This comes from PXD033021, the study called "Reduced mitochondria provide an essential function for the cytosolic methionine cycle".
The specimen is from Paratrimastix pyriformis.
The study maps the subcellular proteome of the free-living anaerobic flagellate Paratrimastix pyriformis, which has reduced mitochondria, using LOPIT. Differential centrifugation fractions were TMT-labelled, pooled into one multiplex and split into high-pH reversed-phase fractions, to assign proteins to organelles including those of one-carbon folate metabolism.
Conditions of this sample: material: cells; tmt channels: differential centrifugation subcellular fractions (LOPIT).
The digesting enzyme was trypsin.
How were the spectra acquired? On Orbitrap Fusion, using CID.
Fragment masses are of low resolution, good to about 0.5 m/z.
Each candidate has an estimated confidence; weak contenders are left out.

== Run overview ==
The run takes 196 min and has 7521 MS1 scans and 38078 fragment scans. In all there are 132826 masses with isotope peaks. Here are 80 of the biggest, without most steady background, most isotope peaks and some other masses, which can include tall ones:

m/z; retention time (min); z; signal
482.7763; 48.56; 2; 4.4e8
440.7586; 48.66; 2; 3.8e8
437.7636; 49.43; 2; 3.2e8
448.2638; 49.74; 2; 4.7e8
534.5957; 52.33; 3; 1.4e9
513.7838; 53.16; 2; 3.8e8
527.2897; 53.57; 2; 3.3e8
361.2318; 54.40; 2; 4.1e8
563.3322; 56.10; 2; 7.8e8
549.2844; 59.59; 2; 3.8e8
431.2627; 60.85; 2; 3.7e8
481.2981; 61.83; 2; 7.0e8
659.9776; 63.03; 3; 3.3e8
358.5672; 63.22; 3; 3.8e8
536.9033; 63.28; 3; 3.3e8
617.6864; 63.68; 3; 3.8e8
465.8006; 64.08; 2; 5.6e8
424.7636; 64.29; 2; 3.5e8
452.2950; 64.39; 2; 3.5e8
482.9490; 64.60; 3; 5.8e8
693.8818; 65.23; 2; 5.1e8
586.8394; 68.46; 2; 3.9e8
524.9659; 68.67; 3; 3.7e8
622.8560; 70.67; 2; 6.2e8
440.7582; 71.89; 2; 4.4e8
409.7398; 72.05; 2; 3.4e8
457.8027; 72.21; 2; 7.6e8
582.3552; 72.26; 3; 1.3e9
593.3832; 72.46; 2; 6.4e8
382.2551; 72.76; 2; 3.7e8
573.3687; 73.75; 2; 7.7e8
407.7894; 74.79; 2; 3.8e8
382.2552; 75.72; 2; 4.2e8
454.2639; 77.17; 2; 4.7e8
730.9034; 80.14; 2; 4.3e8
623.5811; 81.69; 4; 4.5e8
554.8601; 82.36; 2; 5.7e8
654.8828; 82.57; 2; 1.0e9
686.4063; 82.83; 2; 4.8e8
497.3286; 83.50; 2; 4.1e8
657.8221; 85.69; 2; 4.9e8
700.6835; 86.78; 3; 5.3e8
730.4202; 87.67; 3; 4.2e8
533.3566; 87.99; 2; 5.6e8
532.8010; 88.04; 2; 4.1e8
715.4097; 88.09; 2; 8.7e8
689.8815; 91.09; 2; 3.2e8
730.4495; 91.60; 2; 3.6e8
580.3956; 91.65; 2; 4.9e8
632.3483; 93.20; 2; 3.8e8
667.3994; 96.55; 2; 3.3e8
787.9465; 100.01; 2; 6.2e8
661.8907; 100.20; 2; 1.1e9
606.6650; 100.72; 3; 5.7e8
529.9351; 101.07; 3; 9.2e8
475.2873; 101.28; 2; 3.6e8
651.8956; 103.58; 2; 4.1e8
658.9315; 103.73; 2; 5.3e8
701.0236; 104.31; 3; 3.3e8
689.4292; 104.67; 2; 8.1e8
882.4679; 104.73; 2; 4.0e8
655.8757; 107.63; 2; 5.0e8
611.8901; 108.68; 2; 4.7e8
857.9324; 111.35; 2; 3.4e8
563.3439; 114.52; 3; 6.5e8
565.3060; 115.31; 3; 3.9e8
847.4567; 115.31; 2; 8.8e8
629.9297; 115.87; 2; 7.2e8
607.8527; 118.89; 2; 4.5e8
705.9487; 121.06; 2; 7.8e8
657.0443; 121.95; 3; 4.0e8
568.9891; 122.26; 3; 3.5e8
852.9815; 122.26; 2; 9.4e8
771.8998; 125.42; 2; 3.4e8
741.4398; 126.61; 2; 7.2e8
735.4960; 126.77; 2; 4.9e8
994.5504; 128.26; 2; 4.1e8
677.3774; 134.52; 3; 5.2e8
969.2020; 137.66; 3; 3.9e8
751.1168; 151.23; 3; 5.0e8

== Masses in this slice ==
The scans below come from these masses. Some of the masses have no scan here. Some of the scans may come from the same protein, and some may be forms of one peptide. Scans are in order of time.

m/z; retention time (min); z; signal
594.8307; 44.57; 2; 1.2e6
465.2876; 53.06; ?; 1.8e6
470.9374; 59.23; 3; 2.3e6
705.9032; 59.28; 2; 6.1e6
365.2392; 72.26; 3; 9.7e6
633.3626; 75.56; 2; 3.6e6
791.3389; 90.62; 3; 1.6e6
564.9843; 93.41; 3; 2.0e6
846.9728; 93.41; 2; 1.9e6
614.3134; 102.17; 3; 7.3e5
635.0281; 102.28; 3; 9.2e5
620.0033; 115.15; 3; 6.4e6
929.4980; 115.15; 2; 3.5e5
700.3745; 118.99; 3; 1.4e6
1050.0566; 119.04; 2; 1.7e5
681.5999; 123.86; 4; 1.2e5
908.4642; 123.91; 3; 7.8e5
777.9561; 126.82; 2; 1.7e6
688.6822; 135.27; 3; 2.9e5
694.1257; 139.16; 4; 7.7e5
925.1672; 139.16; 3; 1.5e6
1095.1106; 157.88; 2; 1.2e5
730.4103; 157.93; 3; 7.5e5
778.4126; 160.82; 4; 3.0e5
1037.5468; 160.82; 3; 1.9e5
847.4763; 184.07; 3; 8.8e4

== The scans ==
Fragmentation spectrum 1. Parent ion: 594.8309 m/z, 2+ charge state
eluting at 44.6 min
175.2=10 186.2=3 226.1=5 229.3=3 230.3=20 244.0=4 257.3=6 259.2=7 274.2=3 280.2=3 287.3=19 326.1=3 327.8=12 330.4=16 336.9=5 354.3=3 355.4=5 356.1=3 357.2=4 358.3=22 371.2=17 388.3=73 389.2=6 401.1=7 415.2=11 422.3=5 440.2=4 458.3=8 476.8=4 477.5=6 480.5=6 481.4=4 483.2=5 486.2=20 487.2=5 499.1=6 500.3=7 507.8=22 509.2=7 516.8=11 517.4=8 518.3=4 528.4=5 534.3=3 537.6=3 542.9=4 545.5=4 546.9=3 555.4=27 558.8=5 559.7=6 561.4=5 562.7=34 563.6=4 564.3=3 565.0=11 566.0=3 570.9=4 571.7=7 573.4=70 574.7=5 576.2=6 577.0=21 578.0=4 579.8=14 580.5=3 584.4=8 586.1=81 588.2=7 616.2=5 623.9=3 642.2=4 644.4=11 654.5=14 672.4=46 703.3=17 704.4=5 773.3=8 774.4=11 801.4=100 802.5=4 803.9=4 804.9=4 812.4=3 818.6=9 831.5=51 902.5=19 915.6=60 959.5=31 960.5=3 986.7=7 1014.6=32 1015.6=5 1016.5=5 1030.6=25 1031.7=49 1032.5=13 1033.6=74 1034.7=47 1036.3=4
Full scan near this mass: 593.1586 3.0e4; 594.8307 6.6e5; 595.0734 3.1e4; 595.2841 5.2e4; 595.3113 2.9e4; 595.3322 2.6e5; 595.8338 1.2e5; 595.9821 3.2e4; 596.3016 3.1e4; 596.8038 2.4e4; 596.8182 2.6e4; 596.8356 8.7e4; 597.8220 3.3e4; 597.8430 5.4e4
Ions assigned: b7 = 801.4, parent-H2O²⁺ = 586.1, y3 = 388.3, b5 = 573.4, b8 = 915.6, y8 = 831.5, b6 = 672.4, b9 = 1014.6, b5-H2O = 555.4, b2 = 358.3, b4 = 486.2, y9 = 902.5, b1 = 287.3, y3-NH3 = 371.2, a2 = 330.4, b6-H2O = 654.5, y7 = 774.4, b3 = 415.2, y1 = 175.2, a4 = 458.3, y4 = 517.4, y4-NH3 = 500.3, a1 = 259.2, y3 isotope = 389.2, b9 isotope = 1015.6, b4 isotope = 487.2, b7 isotope = 802.5, y2 = 274.2
Possible sequences:
* [+229.1629]-GAGASVENVR [high]
From: Uncharacterized protein (PAPYR_7622, A0ABQ8UDX6)

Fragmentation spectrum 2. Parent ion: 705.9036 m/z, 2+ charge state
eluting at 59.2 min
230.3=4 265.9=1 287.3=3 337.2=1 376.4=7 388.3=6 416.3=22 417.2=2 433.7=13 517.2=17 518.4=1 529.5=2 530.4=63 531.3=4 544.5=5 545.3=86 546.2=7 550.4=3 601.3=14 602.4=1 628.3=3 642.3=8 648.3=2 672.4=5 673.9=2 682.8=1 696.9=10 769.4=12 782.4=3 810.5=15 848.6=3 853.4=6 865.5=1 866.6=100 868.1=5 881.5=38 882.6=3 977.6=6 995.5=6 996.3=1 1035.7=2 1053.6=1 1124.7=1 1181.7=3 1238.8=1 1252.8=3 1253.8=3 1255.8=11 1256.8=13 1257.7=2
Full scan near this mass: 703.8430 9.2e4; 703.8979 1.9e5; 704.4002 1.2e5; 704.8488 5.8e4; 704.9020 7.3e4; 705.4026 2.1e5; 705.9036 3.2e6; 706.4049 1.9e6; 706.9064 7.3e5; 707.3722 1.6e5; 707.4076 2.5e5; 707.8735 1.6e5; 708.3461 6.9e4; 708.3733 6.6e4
Ions assigned: y7 = 866.6, b3 = 545.3, y3 = 530.4, b7 = 881.5, b2 = 416.3, a3 = 517.2, b6 = 810.5, y4 = 601.3, y7²⁺ = 433.7, y6 = 769.4, parent-H2O²⁺ = 696.9, b4 = 642.3, y1 = 376.4, b3 isotope = 546.2, a2 = 388.3, a7 = 853.4, y8 = 995.5, y8-H2O = 977.6, y5 = 672.4, y3 isotope = 531.3, a6 = 782.4, b7 isotope = 882.6, b1 = 287.3, b9 = 1035.7, b2 isotope = 417.2, y4 isotope = 602.4
Possible sequences:
* [+229.1629]-GEEPPAAPGK[+229.1629] [high]
From: Chromatin-remodeling complex ATPase chain Iswi (PAPYR_10354, A0ABQ8UDD0)

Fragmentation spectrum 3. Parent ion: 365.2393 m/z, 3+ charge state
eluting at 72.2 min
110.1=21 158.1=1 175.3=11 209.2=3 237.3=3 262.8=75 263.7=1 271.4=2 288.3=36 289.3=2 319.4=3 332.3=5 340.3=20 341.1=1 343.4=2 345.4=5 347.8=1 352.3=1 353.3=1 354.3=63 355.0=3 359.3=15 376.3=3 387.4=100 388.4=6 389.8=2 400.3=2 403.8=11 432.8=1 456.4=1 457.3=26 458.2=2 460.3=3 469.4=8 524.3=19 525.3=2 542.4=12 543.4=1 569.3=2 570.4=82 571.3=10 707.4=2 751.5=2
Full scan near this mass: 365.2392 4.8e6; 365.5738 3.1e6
Ions assigned: y3 = 387.4, b4 = 570.4, y4²⁺ = 262.8, b5²⁺ = 354.3, y2 = 288.3, b3 = 457.3, imm H = 110.1, y4 = 524.3, parent-H2O³⁺ = 359.3, y1 = 175.3, b6²⁺ = 403.8, b4 isotope = 571.3, y3 isotope = 388.4, b5-H2O²⁺ = 345.4, y7²⁺ = 376.3, y5²⁺ = 319.4, b7²⁺ = 460.3, b3 isotope = 458.2, y4 isotope = 525.3, y7 = 751.5, b5 = 707.4, b2 = 400.3
Possible sequences:
* [+229.1629]-IGGLHVLR [high]
From: 97 kDa heat shock protein (PAPYR_1497, A0ABQ8UTH8)

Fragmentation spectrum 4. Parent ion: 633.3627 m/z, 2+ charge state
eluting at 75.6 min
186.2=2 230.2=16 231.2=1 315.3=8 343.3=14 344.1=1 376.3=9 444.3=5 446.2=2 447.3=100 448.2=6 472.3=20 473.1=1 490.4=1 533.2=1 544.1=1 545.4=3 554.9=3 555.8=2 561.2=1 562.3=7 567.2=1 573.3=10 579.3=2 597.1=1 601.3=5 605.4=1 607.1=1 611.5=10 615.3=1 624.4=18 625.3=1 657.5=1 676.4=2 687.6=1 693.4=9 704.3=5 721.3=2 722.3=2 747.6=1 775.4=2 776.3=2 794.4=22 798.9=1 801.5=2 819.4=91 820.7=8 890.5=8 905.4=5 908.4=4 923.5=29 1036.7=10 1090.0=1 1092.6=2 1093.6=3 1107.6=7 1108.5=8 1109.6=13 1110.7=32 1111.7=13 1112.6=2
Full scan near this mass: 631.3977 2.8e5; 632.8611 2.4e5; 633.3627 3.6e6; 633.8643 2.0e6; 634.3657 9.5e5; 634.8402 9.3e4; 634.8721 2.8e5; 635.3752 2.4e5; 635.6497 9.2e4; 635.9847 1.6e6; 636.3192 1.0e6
Ions assigned: y2 = 447.3, b5 = 819.4, y6 = 923.5, y5 = 794.4, b2 = 472.3, parent-H2O²⁺ = 624.4, b1 = 343.3, b3 = 573.3, y4 = 693.4, y1 = 376.3, a1 = 315.3, b6 = 890.5, y3 = 562.3, y2 isotope = 448.2, b4 = 704.3, y6-H2O = 905.4, a2 = 444.3, y5-H2O = 776.3
Possible sequences:
* [+229.1629]-IETMDAK[+229.1629] [high]
From: 97 kDa heat shock protein (PAPYR_1497, A0ABQ8UTH8)

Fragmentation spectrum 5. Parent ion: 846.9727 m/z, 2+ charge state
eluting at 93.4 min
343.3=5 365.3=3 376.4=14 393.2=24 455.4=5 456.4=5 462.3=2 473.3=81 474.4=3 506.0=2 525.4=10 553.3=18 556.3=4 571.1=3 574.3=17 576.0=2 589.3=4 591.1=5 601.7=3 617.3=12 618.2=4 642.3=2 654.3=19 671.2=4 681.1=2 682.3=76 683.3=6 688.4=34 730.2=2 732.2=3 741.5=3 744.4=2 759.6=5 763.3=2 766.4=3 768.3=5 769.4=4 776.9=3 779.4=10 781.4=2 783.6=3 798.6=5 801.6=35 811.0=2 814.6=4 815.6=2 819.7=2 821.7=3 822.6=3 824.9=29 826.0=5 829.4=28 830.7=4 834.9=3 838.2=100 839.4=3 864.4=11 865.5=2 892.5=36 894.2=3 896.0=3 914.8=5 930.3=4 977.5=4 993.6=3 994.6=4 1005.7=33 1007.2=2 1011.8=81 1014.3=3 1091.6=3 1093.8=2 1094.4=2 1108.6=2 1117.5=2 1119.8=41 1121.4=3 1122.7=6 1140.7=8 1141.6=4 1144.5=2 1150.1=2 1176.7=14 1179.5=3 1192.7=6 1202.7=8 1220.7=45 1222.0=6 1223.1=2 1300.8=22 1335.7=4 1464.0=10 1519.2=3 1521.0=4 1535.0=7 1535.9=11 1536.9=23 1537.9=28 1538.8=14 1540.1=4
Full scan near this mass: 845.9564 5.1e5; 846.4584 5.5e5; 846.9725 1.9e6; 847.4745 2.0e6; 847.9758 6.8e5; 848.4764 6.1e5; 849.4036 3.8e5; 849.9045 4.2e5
Ions assigned: parent-H2O²⁺ = 838.2, y7 = 1011.8, y2 = 473.3, b3 = 682.3, b8 = 1220.7, b7 = 1119.8, b5 = 892.5, y5 = 801.6, y4 = 688.4, b6 = 1005.7, b1 = 393.2, y9 = 1300.8, a3 = 654.3, b2 = 553.3, y3 = 574.3, y1 = 376.4, a5 = 864.4, b4 = 779.4, a2 = 525.4, y8 = 1140.7, b8-H2O = 1202.7, b3 isotope = 683.3, y8-H2O = 1122.7, y2-NH3 = 456.4, y2-H2O = 455.4, y8 isotope = 1141.6, y5-H2O = 783.6, y2 isotope = 474.4, a1 = 365.3
Possible sequences:
* [+229.1629]-YC[+57.0215]EPILNTPK[+229.1629] [high]
From: 97 kDa heat shock protein (PAPYR_1497, A0ABQ8UTH8)

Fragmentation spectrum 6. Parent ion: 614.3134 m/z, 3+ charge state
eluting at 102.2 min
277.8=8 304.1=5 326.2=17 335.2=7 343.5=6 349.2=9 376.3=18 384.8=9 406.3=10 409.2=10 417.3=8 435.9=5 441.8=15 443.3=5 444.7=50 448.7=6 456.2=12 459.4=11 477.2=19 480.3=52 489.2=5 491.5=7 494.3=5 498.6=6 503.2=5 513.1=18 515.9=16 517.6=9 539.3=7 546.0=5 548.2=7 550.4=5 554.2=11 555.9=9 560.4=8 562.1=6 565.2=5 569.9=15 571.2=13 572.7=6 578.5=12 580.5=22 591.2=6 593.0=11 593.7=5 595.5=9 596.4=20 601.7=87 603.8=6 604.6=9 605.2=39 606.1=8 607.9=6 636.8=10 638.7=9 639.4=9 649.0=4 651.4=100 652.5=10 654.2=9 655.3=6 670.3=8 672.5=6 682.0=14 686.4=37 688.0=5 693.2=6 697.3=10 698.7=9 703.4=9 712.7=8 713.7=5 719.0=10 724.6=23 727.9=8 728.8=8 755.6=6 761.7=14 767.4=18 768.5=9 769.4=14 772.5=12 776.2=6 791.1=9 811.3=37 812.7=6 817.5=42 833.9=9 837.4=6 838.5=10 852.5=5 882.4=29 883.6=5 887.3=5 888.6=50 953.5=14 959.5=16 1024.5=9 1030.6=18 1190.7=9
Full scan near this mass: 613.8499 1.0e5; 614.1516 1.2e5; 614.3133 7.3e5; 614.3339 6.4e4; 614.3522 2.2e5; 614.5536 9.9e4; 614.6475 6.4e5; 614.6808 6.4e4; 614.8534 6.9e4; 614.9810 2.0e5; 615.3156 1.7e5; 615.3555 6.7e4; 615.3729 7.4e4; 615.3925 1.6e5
Ions assigned: y5 = 651.4, b7²⁺ = 480.3, b6 = 888.6, b6²⁺ = 444.7, b5 = 817.5, y6 = 811.3, b4 = 686.4, y7 = 882.4, y8²⁺ = 477.2, y9²⁺ = 513.1, b8 = 1030.6, y5²⁺ = 326.2, b7 = 959.5, b8²⁺ = 515.9, y7²⁺ = 441.8, b12²⁺ = 769.4, y8 = 953.5, y10²⁺ = 578.5, y4 = 554.2, y6²⁺ = 406.3, y5 isotope = 652.5, b13²⁺ = 833.9, y9 = 1024.5, b9 = 1190.7, y3 = 417.3, y4²⁺ = 277.8, y12²⁺ = 693.2, y2 = 304.1
Possible sequences:
* [+229.1629]-LLDDMAAAC[+57.0215]PHLER [high]
From: F-box domain-containing protein (PAPYR_2923, A0ABQ8UVB5)

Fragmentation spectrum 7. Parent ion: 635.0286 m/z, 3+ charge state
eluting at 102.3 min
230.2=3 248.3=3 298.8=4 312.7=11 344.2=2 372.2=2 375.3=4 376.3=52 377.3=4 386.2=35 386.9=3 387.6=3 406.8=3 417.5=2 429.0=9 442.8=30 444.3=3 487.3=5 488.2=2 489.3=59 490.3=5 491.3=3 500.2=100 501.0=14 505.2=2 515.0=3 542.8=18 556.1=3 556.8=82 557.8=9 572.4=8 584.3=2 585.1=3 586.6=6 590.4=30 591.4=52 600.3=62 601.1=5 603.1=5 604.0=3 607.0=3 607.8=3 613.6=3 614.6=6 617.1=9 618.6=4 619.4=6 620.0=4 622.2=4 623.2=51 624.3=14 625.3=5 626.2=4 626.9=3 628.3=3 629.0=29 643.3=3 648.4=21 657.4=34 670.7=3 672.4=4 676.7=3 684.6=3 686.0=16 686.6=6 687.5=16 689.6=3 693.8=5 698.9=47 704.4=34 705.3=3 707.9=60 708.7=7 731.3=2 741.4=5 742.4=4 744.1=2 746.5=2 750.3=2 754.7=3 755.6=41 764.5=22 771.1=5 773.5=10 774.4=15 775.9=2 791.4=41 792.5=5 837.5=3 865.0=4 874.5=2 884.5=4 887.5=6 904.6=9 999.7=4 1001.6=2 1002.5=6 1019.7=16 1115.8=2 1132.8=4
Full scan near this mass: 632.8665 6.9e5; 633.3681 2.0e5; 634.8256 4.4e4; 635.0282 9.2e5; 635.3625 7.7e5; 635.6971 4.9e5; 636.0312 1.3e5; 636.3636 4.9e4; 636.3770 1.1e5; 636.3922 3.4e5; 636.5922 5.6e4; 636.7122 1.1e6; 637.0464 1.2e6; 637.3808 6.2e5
Ions assigned: b7²⁺ = 500.2, b8²⁺ = 556.8, b9²⁺ = 600.3, b11²⁺ = 707.9, y2 = 489.3, y1 = 376.3, b9-H2O²⁺ = 591.4, b11-H2O²⁺ = 698.9, b12-H2O²⁺ = 755.6, y5 = 791.4, b5²⁺ = 386.2, y4 = 704.4, b10²⁺ = 657.4, y3 = 590.4, b6²⁺ = 442.8, parent-H2O³⁺ = 629.0, b12²⁺ = 764.5, b10-H2O²⁺ = 648.4, y7 = 1019.7, y5-NH3 = 774.4, b4²⁺ = 312.7, y6 = 904.6, y3-H2O = 572.4, b3 = 487.3, y2 isotope = 490.3, y5 isotope = 792.5, b6 = 884.5, y1 isotope = 377.3, y4 isotope = 705.3
Possible sequences:
* [+229.1629]-EGAHFIDLSNTLK[+229.1629] [high]
From: Esterase (PAPYR_9191, A0ABQ8UEH1)

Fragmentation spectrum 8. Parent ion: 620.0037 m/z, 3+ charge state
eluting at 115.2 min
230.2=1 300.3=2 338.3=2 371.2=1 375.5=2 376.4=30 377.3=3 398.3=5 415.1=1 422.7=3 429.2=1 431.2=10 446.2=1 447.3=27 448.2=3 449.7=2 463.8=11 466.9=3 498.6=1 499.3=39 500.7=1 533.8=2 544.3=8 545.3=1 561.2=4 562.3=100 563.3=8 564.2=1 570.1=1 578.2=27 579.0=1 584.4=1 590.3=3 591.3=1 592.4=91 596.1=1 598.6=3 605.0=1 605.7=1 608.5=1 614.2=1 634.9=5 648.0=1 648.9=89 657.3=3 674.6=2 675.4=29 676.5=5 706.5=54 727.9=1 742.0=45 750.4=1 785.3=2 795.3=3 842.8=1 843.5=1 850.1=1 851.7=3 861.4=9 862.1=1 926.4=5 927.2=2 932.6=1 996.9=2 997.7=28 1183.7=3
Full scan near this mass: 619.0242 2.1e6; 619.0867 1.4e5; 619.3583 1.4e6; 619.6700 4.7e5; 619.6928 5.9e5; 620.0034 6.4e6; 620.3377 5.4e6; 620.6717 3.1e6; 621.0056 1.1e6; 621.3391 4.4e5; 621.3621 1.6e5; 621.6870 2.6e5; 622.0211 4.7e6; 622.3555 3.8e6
Ions assigned: y3 = 562.3, b8²⁺ = 592.4, b9²⁺ = 648.9, b10²⁺ = 706.5, b11²⁺ = 742.0, b7²⁺ = 499.3, y1 = 376.4, y4 = 675.4, y2 = 447.3, b6²⁺ = 463.8, y5²⁺ = 431.2, y5 = 861.4, y3 isotope = 563.3, y3-H2O = 544.3, b5²⁺ = 398.3, y4 isotope = 676.5, b6 = 926.4, y6²⁺ = 466.9, b5 = 795.3, y4-H2O = 657.3, y2 isotope = 448.2, b8 = 1183.7, y1 isotope = 377.3, y4²⁺ = 338.3, b6 isotope = 927.2, y3-H2O isotope = 545.3
Possible sequences:
* [+229.1629]-HIDEAMAWLDAK[+229.1629] [high]
From: 97 kDa heat shock protein (PAPYR_1497, A0ABQ8UTH8)

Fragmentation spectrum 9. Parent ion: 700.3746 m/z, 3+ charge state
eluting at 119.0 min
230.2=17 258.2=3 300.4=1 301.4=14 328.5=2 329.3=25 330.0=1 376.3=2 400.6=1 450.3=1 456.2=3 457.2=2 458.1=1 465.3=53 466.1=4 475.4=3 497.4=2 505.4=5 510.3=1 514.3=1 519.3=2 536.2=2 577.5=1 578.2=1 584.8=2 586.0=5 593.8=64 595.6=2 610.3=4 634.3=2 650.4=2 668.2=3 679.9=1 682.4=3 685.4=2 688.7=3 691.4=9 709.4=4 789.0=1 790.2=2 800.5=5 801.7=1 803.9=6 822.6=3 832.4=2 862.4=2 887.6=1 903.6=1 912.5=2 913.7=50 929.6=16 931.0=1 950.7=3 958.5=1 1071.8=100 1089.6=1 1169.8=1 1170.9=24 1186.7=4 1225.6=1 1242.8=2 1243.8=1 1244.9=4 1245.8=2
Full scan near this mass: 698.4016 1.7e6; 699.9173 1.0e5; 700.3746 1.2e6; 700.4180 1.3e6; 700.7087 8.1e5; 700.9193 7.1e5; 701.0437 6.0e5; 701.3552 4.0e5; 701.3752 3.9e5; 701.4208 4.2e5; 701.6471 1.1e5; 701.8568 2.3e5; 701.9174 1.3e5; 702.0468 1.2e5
Ions assigned: y8²⁺ = 593.8, y6²⁺ = 465.3, b6 = 913.7, b8 = 1170.9, y6 = 929.6, b5 = 800.5, y2 = 505.4, b8²⁺ = 586.0, y8 = 1186.7, y5 = 832.4, y1 = 376.3
Possible sequences:
* [+229.1629]-IDINDLPC[+57.0215]PPTEEK[+229.1629] [high]
From: 97 kDa heat shock protein (PAPYR_1497, A0ABQ8UTH8)

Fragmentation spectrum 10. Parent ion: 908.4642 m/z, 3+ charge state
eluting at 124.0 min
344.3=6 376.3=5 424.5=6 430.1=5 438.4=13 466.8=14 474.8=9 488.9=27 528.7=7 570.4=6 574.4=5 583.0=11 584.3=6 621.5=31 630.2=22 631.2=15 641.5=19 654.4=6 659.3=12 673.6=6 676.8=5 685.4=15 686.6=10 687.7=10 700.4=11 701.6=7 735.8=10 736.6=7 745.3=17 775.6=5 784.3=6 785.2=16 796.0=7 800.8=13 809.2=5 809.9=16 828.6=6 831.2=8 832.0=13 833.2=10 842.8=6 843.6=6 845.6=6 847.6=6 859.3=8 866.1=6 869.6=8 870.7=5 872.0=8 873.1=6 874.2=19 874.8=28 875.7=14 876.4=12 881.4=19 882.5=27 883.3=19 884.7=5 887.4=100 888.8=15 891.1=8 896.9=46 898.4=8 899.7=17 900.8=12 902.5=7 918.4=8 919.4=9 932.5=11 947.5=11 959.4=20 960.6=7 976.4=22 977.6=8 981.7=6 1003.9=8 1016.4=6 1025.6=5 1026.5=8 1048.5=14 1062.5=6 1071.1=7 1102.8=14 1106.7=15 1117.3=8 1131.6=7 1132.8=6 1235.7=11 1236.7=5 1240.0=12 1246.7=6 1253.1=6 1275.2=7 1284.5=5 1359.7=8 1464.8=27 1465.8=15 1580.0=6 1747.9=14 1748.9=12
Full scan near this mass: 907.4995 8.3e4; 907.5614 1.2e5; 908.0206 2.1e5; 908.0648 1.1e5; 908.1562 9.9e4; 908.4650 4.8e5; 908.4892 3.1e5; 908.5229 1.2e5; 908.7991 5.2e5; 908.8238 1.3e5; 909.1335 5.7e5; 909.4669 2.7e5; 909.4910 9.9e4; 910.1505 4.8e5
Ions assigned: b11-H2O²⁺ = 621.5, y18²⁺ = 874.8, b8²⁺ = 488.9, y15 = 1464.8, y10 = 959.4, b5 = 641.5, b14²⁺ = 745.3, b15²⁺ = 809.9, y11 = 1106.7, y15 isotope = 1465.8, y18 = 1747.9, b20²⁺ = 1048.5, b7²⁺ = 438.4, b12²⁺ = 659.3, b24²⁺ = 1240.0, y18 isotope = 1748.9, y7 = 700.4, y12 = 1235.7, b25²⁺ = 1275.2, a7 = 847.6, y16 = 1580.0, b4 = 584.3, y12 isotope = 1236.7
Possible sequences:
* [+229.1629]-IALGGPHTPADGGDEFGAMAAQLAAR [high]
From: Conserved oligomeric Golgi complex subunit 1 (COG1) (PAPYR_441, A0ABQ8V0K5)

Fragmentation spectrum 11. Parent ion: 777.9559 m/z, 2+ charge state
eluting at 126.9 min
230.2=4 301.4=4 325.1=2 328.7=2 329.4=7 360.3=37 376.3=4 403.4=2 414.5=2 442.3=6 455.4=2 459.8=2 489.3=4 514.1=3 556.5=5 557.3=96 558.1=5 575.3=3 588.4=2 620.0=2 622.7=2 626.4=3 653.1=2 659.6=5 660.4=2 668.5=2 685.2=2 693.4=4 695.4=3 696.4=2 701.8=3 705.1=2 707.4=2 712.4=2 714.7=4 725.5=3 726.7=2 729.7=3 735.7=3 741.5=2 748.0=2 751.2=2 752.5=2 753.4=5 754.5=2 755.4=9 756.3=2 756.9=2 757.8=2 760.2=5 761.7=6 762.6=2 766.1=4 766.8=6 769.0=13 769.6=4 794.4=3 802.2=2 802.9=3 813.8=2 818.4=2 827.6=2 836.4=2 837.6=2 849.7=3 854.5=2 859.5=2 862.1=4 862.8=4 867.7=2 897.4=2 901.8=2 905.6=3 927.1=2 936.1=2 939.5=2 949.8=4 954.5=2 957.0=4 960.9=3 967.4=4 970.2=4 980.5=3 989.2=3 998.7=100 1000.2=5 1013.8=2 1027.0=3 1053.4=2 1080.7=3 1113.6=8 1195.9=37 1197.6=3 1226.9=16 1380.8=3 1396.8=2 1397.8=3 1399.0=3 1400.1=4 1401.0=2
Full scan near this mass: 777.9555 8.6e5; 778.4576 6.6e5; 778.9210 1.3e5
Ions assigned: y9 = 998.7, b3 or y10²⁺ = 557.3, y3 = 360.3, b9 = 1195.9, y11 = 1226.9, parent-H2O²⁺ = 769.0, y10 = 1113.6, b1 = 329.4, b2 = 442.3, b5 = 753.4, b7-H2O = 949.8, a1 = 301.4, b11 = 1380.8, a5 = 725.5, b8 = 1080.7, a4 = 626.4, y5 = 588.4, b6 = 854.5, b5 isotope = 754.5
Possible sequences:
* [+229.1629]-VLDPVTIIDGQR [high]
From: Uncharacterized protein (PAPYR_7622, A0ABQ8UDX6)

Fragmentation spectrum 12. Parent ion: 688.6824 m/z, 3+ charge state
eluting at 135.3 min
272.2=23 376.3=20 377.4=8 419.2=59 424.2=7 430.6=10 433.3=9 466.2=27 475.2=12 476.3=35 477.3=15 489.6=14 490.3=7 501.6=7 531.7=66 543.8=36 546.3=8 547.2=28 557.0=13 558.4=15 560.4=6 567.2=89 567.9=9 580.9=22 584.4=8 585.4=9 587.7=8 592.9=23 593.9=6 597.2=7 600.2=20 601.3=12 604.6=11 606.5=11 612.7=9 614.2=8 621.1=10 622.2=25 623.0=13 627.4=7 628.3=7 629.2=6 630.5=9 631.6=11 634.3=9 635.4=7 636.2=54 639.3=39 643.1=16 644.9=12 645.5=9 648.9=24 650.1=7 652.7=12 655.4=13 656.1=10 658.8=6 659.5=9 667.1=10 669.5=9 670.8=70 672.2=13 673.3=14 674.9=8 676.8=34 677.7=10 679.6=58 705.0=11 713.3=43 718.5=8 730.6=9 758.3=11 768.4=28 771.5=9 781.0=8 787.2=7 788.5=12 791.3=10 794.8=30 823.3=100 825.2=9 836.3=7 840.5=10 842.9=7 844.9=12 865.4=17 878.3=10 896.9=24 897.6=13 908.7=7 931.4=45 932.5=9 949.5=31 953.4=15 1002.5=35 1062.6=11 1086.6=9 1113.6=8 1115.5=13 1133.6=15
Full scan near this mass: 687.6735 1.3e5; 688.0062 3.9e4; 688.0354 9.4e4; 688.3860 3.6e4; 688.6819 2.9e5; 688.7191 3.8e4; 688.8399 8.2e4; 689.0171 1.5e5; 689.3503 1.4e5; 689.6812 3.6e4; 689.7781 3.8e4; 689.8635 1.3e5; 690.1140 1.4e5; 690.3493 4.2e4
Ions assigned: b13²⁺ = 823.3, b9²⁺ = 567.2, b8²⁺ = 531.7, y3 = 419.2, y7 = 931.4, b11²⁺ = 713.3, y5 = 639.3, y4 = 476.3, y8 = 1002.5, b7 = 949.5, b12²⁺ = 794.8, y6 = 768.4, b14²⁺ = 896.9, b10²⁺ = 648.9, y2 = 272.2, b9 = 1133.6, y4 isotope = 477.3, y9²⁺ or b9-H2O²⁺ = 558.4, y9 = 1115.5, b8 = 1062.6, b5 = 791.3, y7 isotope = 932.5, y11-H2O²⁺ = 628.3, y8²⁺ = 501.6, b2 = 490.3
Possible sequences:
* [+229.1629]-IM[+15.9949]SDVSAIAYEYGFPR [high]
From: 97 kDa heat shock protein (PAPYR_1497, A0ABQ8UTH8)

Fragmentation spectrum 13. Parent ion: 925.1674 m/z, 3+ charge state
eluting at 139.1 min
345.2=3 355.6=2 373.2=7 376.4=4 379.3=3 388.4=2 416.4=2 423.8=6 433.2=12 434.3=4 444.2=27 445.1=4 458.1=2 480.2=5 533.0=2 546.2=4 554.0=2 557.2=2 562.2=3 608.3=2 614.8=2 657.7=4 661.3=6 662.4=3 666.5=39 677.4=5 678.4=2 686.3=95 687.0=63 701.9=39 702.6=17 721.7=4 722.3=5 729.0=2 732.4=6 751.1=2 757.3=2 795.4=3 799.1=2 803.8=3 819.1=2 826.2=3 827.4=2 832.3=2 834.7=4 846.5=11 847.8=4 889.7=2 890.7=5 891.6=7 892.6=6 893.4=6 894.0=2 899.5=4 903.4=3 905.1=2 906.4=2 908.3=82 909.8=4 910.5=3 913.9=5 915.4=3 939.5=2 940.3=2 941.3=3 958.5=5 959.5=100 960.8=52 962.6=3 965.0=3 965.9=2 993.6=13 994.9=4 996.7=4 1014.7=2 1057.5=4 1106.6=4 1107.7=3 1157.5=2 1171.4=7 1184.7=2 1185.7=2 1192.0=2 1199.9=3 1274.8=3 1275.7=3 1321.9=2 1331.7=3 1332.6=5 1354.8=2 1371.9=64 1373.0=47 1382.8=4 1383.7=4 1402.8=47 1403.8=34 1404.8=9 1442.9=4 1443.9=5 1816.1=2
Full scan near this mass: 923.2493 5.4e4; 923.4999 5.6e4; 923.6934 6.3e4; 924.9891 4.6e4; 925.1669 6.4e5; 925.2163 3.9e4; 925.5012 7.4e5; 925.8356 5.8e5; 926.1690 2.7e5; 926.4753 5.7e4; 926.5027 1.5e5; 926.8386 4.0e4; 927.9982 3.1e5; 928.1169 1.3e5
Ions assigned: b7 = 959.5, y11²⁺ = 686.3, y15²⁺ = 908.3, y11 = 1371.9, b11 = 1402.8, y11 isotope = 1373.0, b11²⁺ = 701.9, b10²⁺ = 666.5, b11 isotope = 1403.8, b2-H2O = 444.2, y7 = 993.6, y2 = 433.2, b6 = 846.5, y5 = 732.4, y8 = 1106.6, b2-H2O isotope = 445.1, y1 = 376.4, y12 = 1442.9, y8 isotope = 1107.7, y13²⁺ = 795.4, y10 = 1274.8, b10 = 1331.7, y2-NH3 = 416.4, b9 = 1184.7, b9 isotope = 1185.7
Possible sequences:
* [+229.1629]-MTAQNALPQFAPPALTC[+57.0215]ADIGK[+229.1629] [high]
From: 97 kDa heat shock protein (PAPYR_1497, A0ABQ8UTH8)

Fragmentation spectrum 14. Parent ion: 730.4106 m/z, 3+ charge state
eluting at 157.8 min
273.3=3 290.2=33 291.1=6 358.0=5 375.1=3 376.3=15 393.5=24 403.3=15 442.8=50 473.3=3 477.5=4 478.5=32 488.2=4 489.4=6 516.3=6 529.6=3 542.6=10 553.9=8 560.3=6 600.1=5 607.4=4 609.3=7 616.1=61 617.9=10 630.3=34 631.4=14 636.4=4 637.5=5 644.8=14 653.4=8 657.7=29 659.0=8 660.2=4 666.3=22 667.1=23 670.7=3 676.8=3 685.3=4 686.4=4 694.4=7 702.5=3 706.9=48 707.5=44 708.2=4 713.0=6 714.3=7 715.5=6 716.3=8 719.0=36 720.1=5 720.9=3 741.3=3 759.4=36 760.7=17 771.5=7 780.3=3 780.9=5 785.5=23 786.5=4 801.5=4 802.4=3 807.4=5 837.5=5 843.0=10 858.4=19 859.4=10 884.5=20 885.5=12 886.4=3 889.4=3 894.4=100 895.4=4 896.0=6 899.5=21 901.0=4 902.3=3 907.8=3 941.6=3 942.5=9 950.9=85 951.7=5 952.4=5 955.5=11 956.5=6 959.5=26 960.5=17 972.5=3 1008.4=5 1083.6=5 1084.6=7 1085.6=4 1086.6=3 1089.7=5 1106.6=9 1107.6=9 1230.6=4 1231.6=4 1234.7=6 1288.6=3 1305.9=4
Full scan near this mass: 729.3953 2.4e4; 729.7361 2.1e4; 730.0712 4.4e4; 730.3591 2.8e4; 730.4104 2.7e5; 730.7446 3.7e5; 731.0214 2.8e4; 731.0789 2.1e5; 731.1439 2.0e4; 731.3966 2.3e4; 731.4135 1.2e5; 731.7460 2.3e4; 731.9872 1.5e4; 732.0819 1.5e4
Ions assigned: b15²⁺ = 894.4, b16²⁺ = 950.9, b10²⁺ = 616.1, b7²⁺ = 442.8, b12-H2O²⁺ = 706.9, y6 = 759.4, y5 = 630.3, y2 = 290.2, b8²⁺ = 478.5, y8 = 959.5, b6²⁺ = 393.5, b6 = 785.5, b11²⁺ = 666.3, b7 = 884.5, y7 = 858.4, y8 isotope = 960.5, y3 = 403.3, y5 isotope = 631.4, b7 isotope = 885.5, b8 = 955.5, y7 isotope = 859.4, y10²⁺ = 617.9, b9²⁺ = 542.6, y8-NH3 = 942.5, y9 = 1106.6, y9²⁺ = 553.9, b12²⁺ = 716.3, y11²⁺ = 653.4, y4 = 516.3, b8 isotope = 956.5, y10 = 1234.7, b9 = 1083.6, b6 isotope = 786.5, b10 = 1230.6
Possible sequences:
* [+229.1629]-VLSANAVAQFTVENILDR [high]
From: 97 kDa heat shock protein (PAPYR_1497, A0ABQ8UTH8)

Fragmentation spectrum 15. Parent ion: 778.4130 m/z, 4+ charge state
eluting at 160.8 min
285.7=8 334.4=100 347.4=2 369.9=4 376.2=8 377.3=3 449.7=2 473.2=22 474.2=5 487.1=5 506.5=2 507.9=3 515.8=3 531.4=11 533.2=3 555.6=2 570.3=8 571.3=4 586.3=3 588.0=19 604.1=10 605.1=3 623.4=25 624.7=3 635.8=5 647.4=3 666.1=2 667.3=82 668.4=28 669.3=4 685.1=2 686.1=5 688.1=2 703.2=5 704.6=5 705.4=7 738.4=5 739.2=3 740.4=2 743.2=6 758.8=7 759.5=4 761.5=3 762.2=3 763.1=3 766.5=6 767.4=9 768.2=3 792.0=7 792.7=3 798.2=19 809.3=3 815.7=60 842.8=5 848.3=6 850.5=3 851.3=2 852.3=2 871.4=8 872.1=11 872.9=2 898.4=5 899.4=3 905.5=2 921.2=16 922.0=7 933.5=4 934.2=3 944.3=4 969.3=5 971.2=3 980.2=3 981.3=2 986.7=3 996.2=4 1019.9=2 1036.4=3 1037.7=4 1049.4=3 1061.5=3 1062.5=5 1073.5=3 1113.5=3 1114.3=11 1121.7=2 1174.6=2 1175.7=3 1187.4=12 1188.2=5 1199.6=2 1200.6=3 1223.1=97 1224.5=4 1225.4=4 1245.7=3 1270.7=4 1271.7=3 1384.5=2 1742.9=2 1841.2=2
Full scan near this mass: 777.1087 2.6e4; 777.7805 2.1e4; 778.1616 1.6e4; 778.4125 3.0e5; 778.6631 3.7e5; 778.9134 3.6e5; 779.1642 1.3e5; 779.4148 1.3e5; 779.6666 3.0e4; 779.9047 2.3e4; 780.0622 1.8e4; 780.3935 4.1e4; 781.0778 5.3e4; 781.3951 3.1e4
Ions assigned: y4²⁺ = 334.4, y4 = 667.3, y4 isotope = 668.4, b11²⁺ = 623.4, y2 = 473.2, b10²⁺ = 588.0, b14²⁺ = 798.2, b16²⁺ = 921.2, b20²⁺ = 1187.4, b9²⁺ = 531.4, y1 = 376.2, b15²⁺ = 871.4, y3 = 570.3, b3 = 487.1, b8 = 898.4, y2 isotope = 474.2, y5 = 738.4, y14²⁺ = 933.5, y9 = 1270.7, b9 = 1061.5, y9 isotope = 1271.7, b11 = 1245.7, y1 isotope = 377.3, b8 isotope = 899.4, y5 isotope = 739.2, b10 = 1174.6
Possible sequences:
* [+229.1629]-AADPSGLGYIAYDAFVEQQFAPPPK[+229.1629] [high]
From: Calmodulin A (PAPYR_734, A0ABQ8UX78)

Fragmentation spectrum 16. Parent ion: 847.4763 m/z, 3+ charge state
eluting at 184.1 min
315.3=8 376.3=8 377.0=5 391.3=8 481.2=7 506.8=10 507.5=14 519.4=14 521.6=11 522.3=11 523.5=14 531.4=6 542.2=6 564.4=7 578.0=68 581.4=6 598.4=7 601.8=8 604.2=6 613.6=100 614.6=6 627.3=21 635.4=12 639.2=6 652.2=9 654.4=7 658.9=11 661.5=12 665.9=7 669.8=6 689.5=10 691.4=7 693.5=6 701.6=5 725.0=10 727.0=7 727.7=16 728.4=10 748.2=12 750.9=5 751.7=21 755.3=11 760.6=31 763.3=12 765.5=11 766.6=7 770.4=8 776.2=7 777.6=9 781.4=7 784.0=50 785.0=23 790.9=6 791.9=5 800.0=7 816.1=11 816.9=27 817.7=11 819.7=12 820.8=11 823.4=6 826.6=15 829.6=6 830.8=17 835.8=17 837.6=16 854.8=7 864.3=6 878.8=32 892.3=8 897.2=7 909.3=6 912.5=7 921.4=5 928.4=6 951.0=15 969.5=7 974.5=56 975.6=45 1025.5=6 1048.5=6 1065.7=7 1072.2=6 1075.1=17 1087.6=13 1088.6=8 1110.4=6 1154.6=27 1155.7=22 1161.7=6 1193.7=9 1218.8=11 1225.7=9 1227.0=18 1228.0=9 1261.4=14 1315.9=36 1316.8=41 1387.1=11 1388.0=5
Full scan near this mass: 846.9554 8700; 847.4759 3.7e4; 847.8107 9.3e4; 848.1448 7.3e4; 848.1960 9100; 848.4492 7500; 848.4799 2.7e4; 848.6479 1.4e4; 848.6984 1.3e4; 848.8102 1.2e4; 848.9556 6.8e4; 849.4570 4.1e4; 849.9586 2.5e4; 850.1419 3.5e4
Ions assigned: b9²⁺ = 613.6, b8²⁺ = 578.0, y8 = 974.5, b12²⁺ = 784.0, y11 = 1315.9, b8 = 1154.6, b8 isotope = 1155.7, y15²⁺ = 835.8, b11²⁺ = 727.7, y9 = 1087.6, y5 = 635.4, y6 = 748.2, y10 = 1218.8, b9 = 1225.7, b3²⁺ = 315.3, y9 isotope = 1088.6, b14²⁺ = 897.2, b6 = 928.4
Possible sequences:
* [+229.1629]-RQDLEGLIAPMLPELEALFR [high]
From: 97 kDa heat shock protein (PAPYR_1497, A0ABQ8UTH8)

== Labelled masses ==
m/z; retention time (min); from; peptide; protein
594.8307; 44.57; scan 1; [+229.1629]-GAGASVENVR; Uncharacterized protein (A0ABQ8UDX6)
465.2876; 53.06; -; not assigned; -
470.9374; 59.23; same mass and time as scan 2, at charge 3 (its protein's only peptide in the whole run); [+229.1629]-GEEPPAAPGK[+229.1629]; Chromatin-remodeling complex ATPase chain Iswi (A0ABQ8UDD0) (rests on one peptide)
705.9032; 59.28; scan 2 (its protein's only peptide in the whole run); [+229.1629]-GEEPPAAPGK[+229.1629]; Chromatin-remodeling complex ATPase chain Iswi (A0ABQ8UDD0) (rests on one peptide)
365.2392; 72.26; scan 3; [+229.1629]-IGGLHVLR; 97 kDa heat shock protein (A0ABQ8UTH8)
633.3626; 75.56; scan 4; [+229.1629]-IETMDAK[+229.1629]; 97 kDa heat shock protein (A0ABQ8UTH8)
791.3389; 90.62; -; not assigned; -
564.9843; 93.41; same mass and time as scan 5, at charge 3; [+229.1629]-YC[+57.0215]EPILNTPK[+229.1629]; 97 kDa heat shock protein (A0ABQ8UTH8)
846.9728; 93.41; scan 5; [+229.1629]-YC[+57.0215]EPILNTPK[+229.1629]; 97 kDa heat shock protein (A0ABQ8UTH8)
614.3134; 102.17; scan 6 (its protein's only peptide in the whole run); [+229.1629]-LLDDMAAAC[+57.0215]PHLER; F-box domain-containing protein (A0ABQ8UVB5) (rests on one peptide)
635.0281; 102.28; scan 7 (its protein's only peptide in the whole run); [+229.1629]-EGAHFIDLSNTLK[+229.1629]; Esterase (A0ABQ8UEH1) (rests on one peptide)
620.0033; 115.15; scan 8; [+229.1629]-HIDEAMAWLDAK[+229.1629]; 97 kDa heat shock protein (A0ABQ8UTH8)
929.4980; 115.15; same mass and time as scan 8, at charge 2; [+229.1629]-HIDEAMAWLDAK[+229.1629]; 97 kDa heat shock protein (A0ABQ8UTH8)
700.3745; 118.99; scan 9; [+229.1629]-IDINDLPC[+57.0215]PPTEEK[+229.1629]; 97 kDa heat shock protein (A0ABQ8UTH8)
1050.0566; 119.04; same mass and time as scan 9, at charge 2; [+229.1629]-IDINDLPC[+57.0215]PPTEEK[+229.1629]; 97 kDa heat shock protein (A0ABQ8UTH8)
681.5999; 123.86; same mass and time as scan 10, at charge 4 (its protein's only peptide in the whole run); [+229.1629]-IALGGPHTPADGGDEFGAMAAQLAAR; Conserved oligomeric Golgi complex subunit 1 (COG1) (A0ABQ8V0K5) (rests on one peptide)
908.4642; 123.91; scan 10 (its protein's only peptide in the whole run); [+229.1629]-IALGGPHTPADGGDEFGAMAAQLAAR; Conserved oligomeric Golgi complex subunit 1 (COG1) (A0ABQ8V0K5) (rests on one peptide)
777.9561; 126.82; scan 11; [+229.1629]-VLDPVTIIDGQR; Uncharacterized protein (A0ABQ8UDX6)
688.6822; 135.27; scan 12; [+229.1629]-IM[+15.9949]SDVSAIAYEYGFPR; 97 kDa heat shock protein (A0ABQ8UTH8)
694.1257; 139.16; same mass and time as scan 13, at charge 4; [+229.1629]-MTAQNALPQFAPPALTC[+57.0215]ADIGK[+229.1629]; 97 kDa heat shock protein (A0ABQ8UTH8)
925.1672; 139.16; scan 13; [+229.1629]-MTAQNALPQFAPPALTC[+57.0215]ADIGK[+229.1629]; 97 kDa heat shock protein (A0ABQ8UTH8)
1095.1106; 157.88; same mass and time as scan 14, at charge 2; [+229.1629]-VLSANAVAQFTVENILDR; 97 kDa heat shock protein (A0ABQ8UTH8)
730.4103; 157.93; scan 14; [+229.1629]-VLSANAVAQFTVENILDR; 97 kDa heat shock protein (A0ABQ8UTH8)
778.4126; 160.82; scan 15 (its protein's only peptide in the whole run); [+229.1629]-AADPSGLGYIAYDAFVEQQFAPPPK[+229.1629]; Calmodulin A (A0ABQ8UX78) (rests on one peptide)
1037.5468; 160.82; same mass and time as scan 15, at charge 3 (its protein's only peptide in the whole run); [+229.1629]-AADPSGLGYIAYDAFVEQQFAPPPK[+229.1629]; Calmodulin A (A0ABQ8UX78) (rests on one peptide)
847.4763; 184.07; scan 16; [+229.1629]-RQDLEGLIAPMLPELEALFR; 97 kDa heat shock protein (A0ABQ8UTH8)

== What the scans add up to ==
- Scans 1 and 11: 2 peptides of Uncharacterized protein (PAPYR_7622, A0ABQ8UDX6). These scans cover residues 178-187 and 242-253 of its 485 residues.
- Scans 3, 4, 5, 8, 9, 12, 13, 14 and 16: 9 peptides of 97 kDa heat shock protein (PAPYR_1497, A0ABQ8UTH8). These scans cover residues 178-201, 290-307, 315-334, 482-495, 705-711, 829-862 and 870-879 of its 964 residues.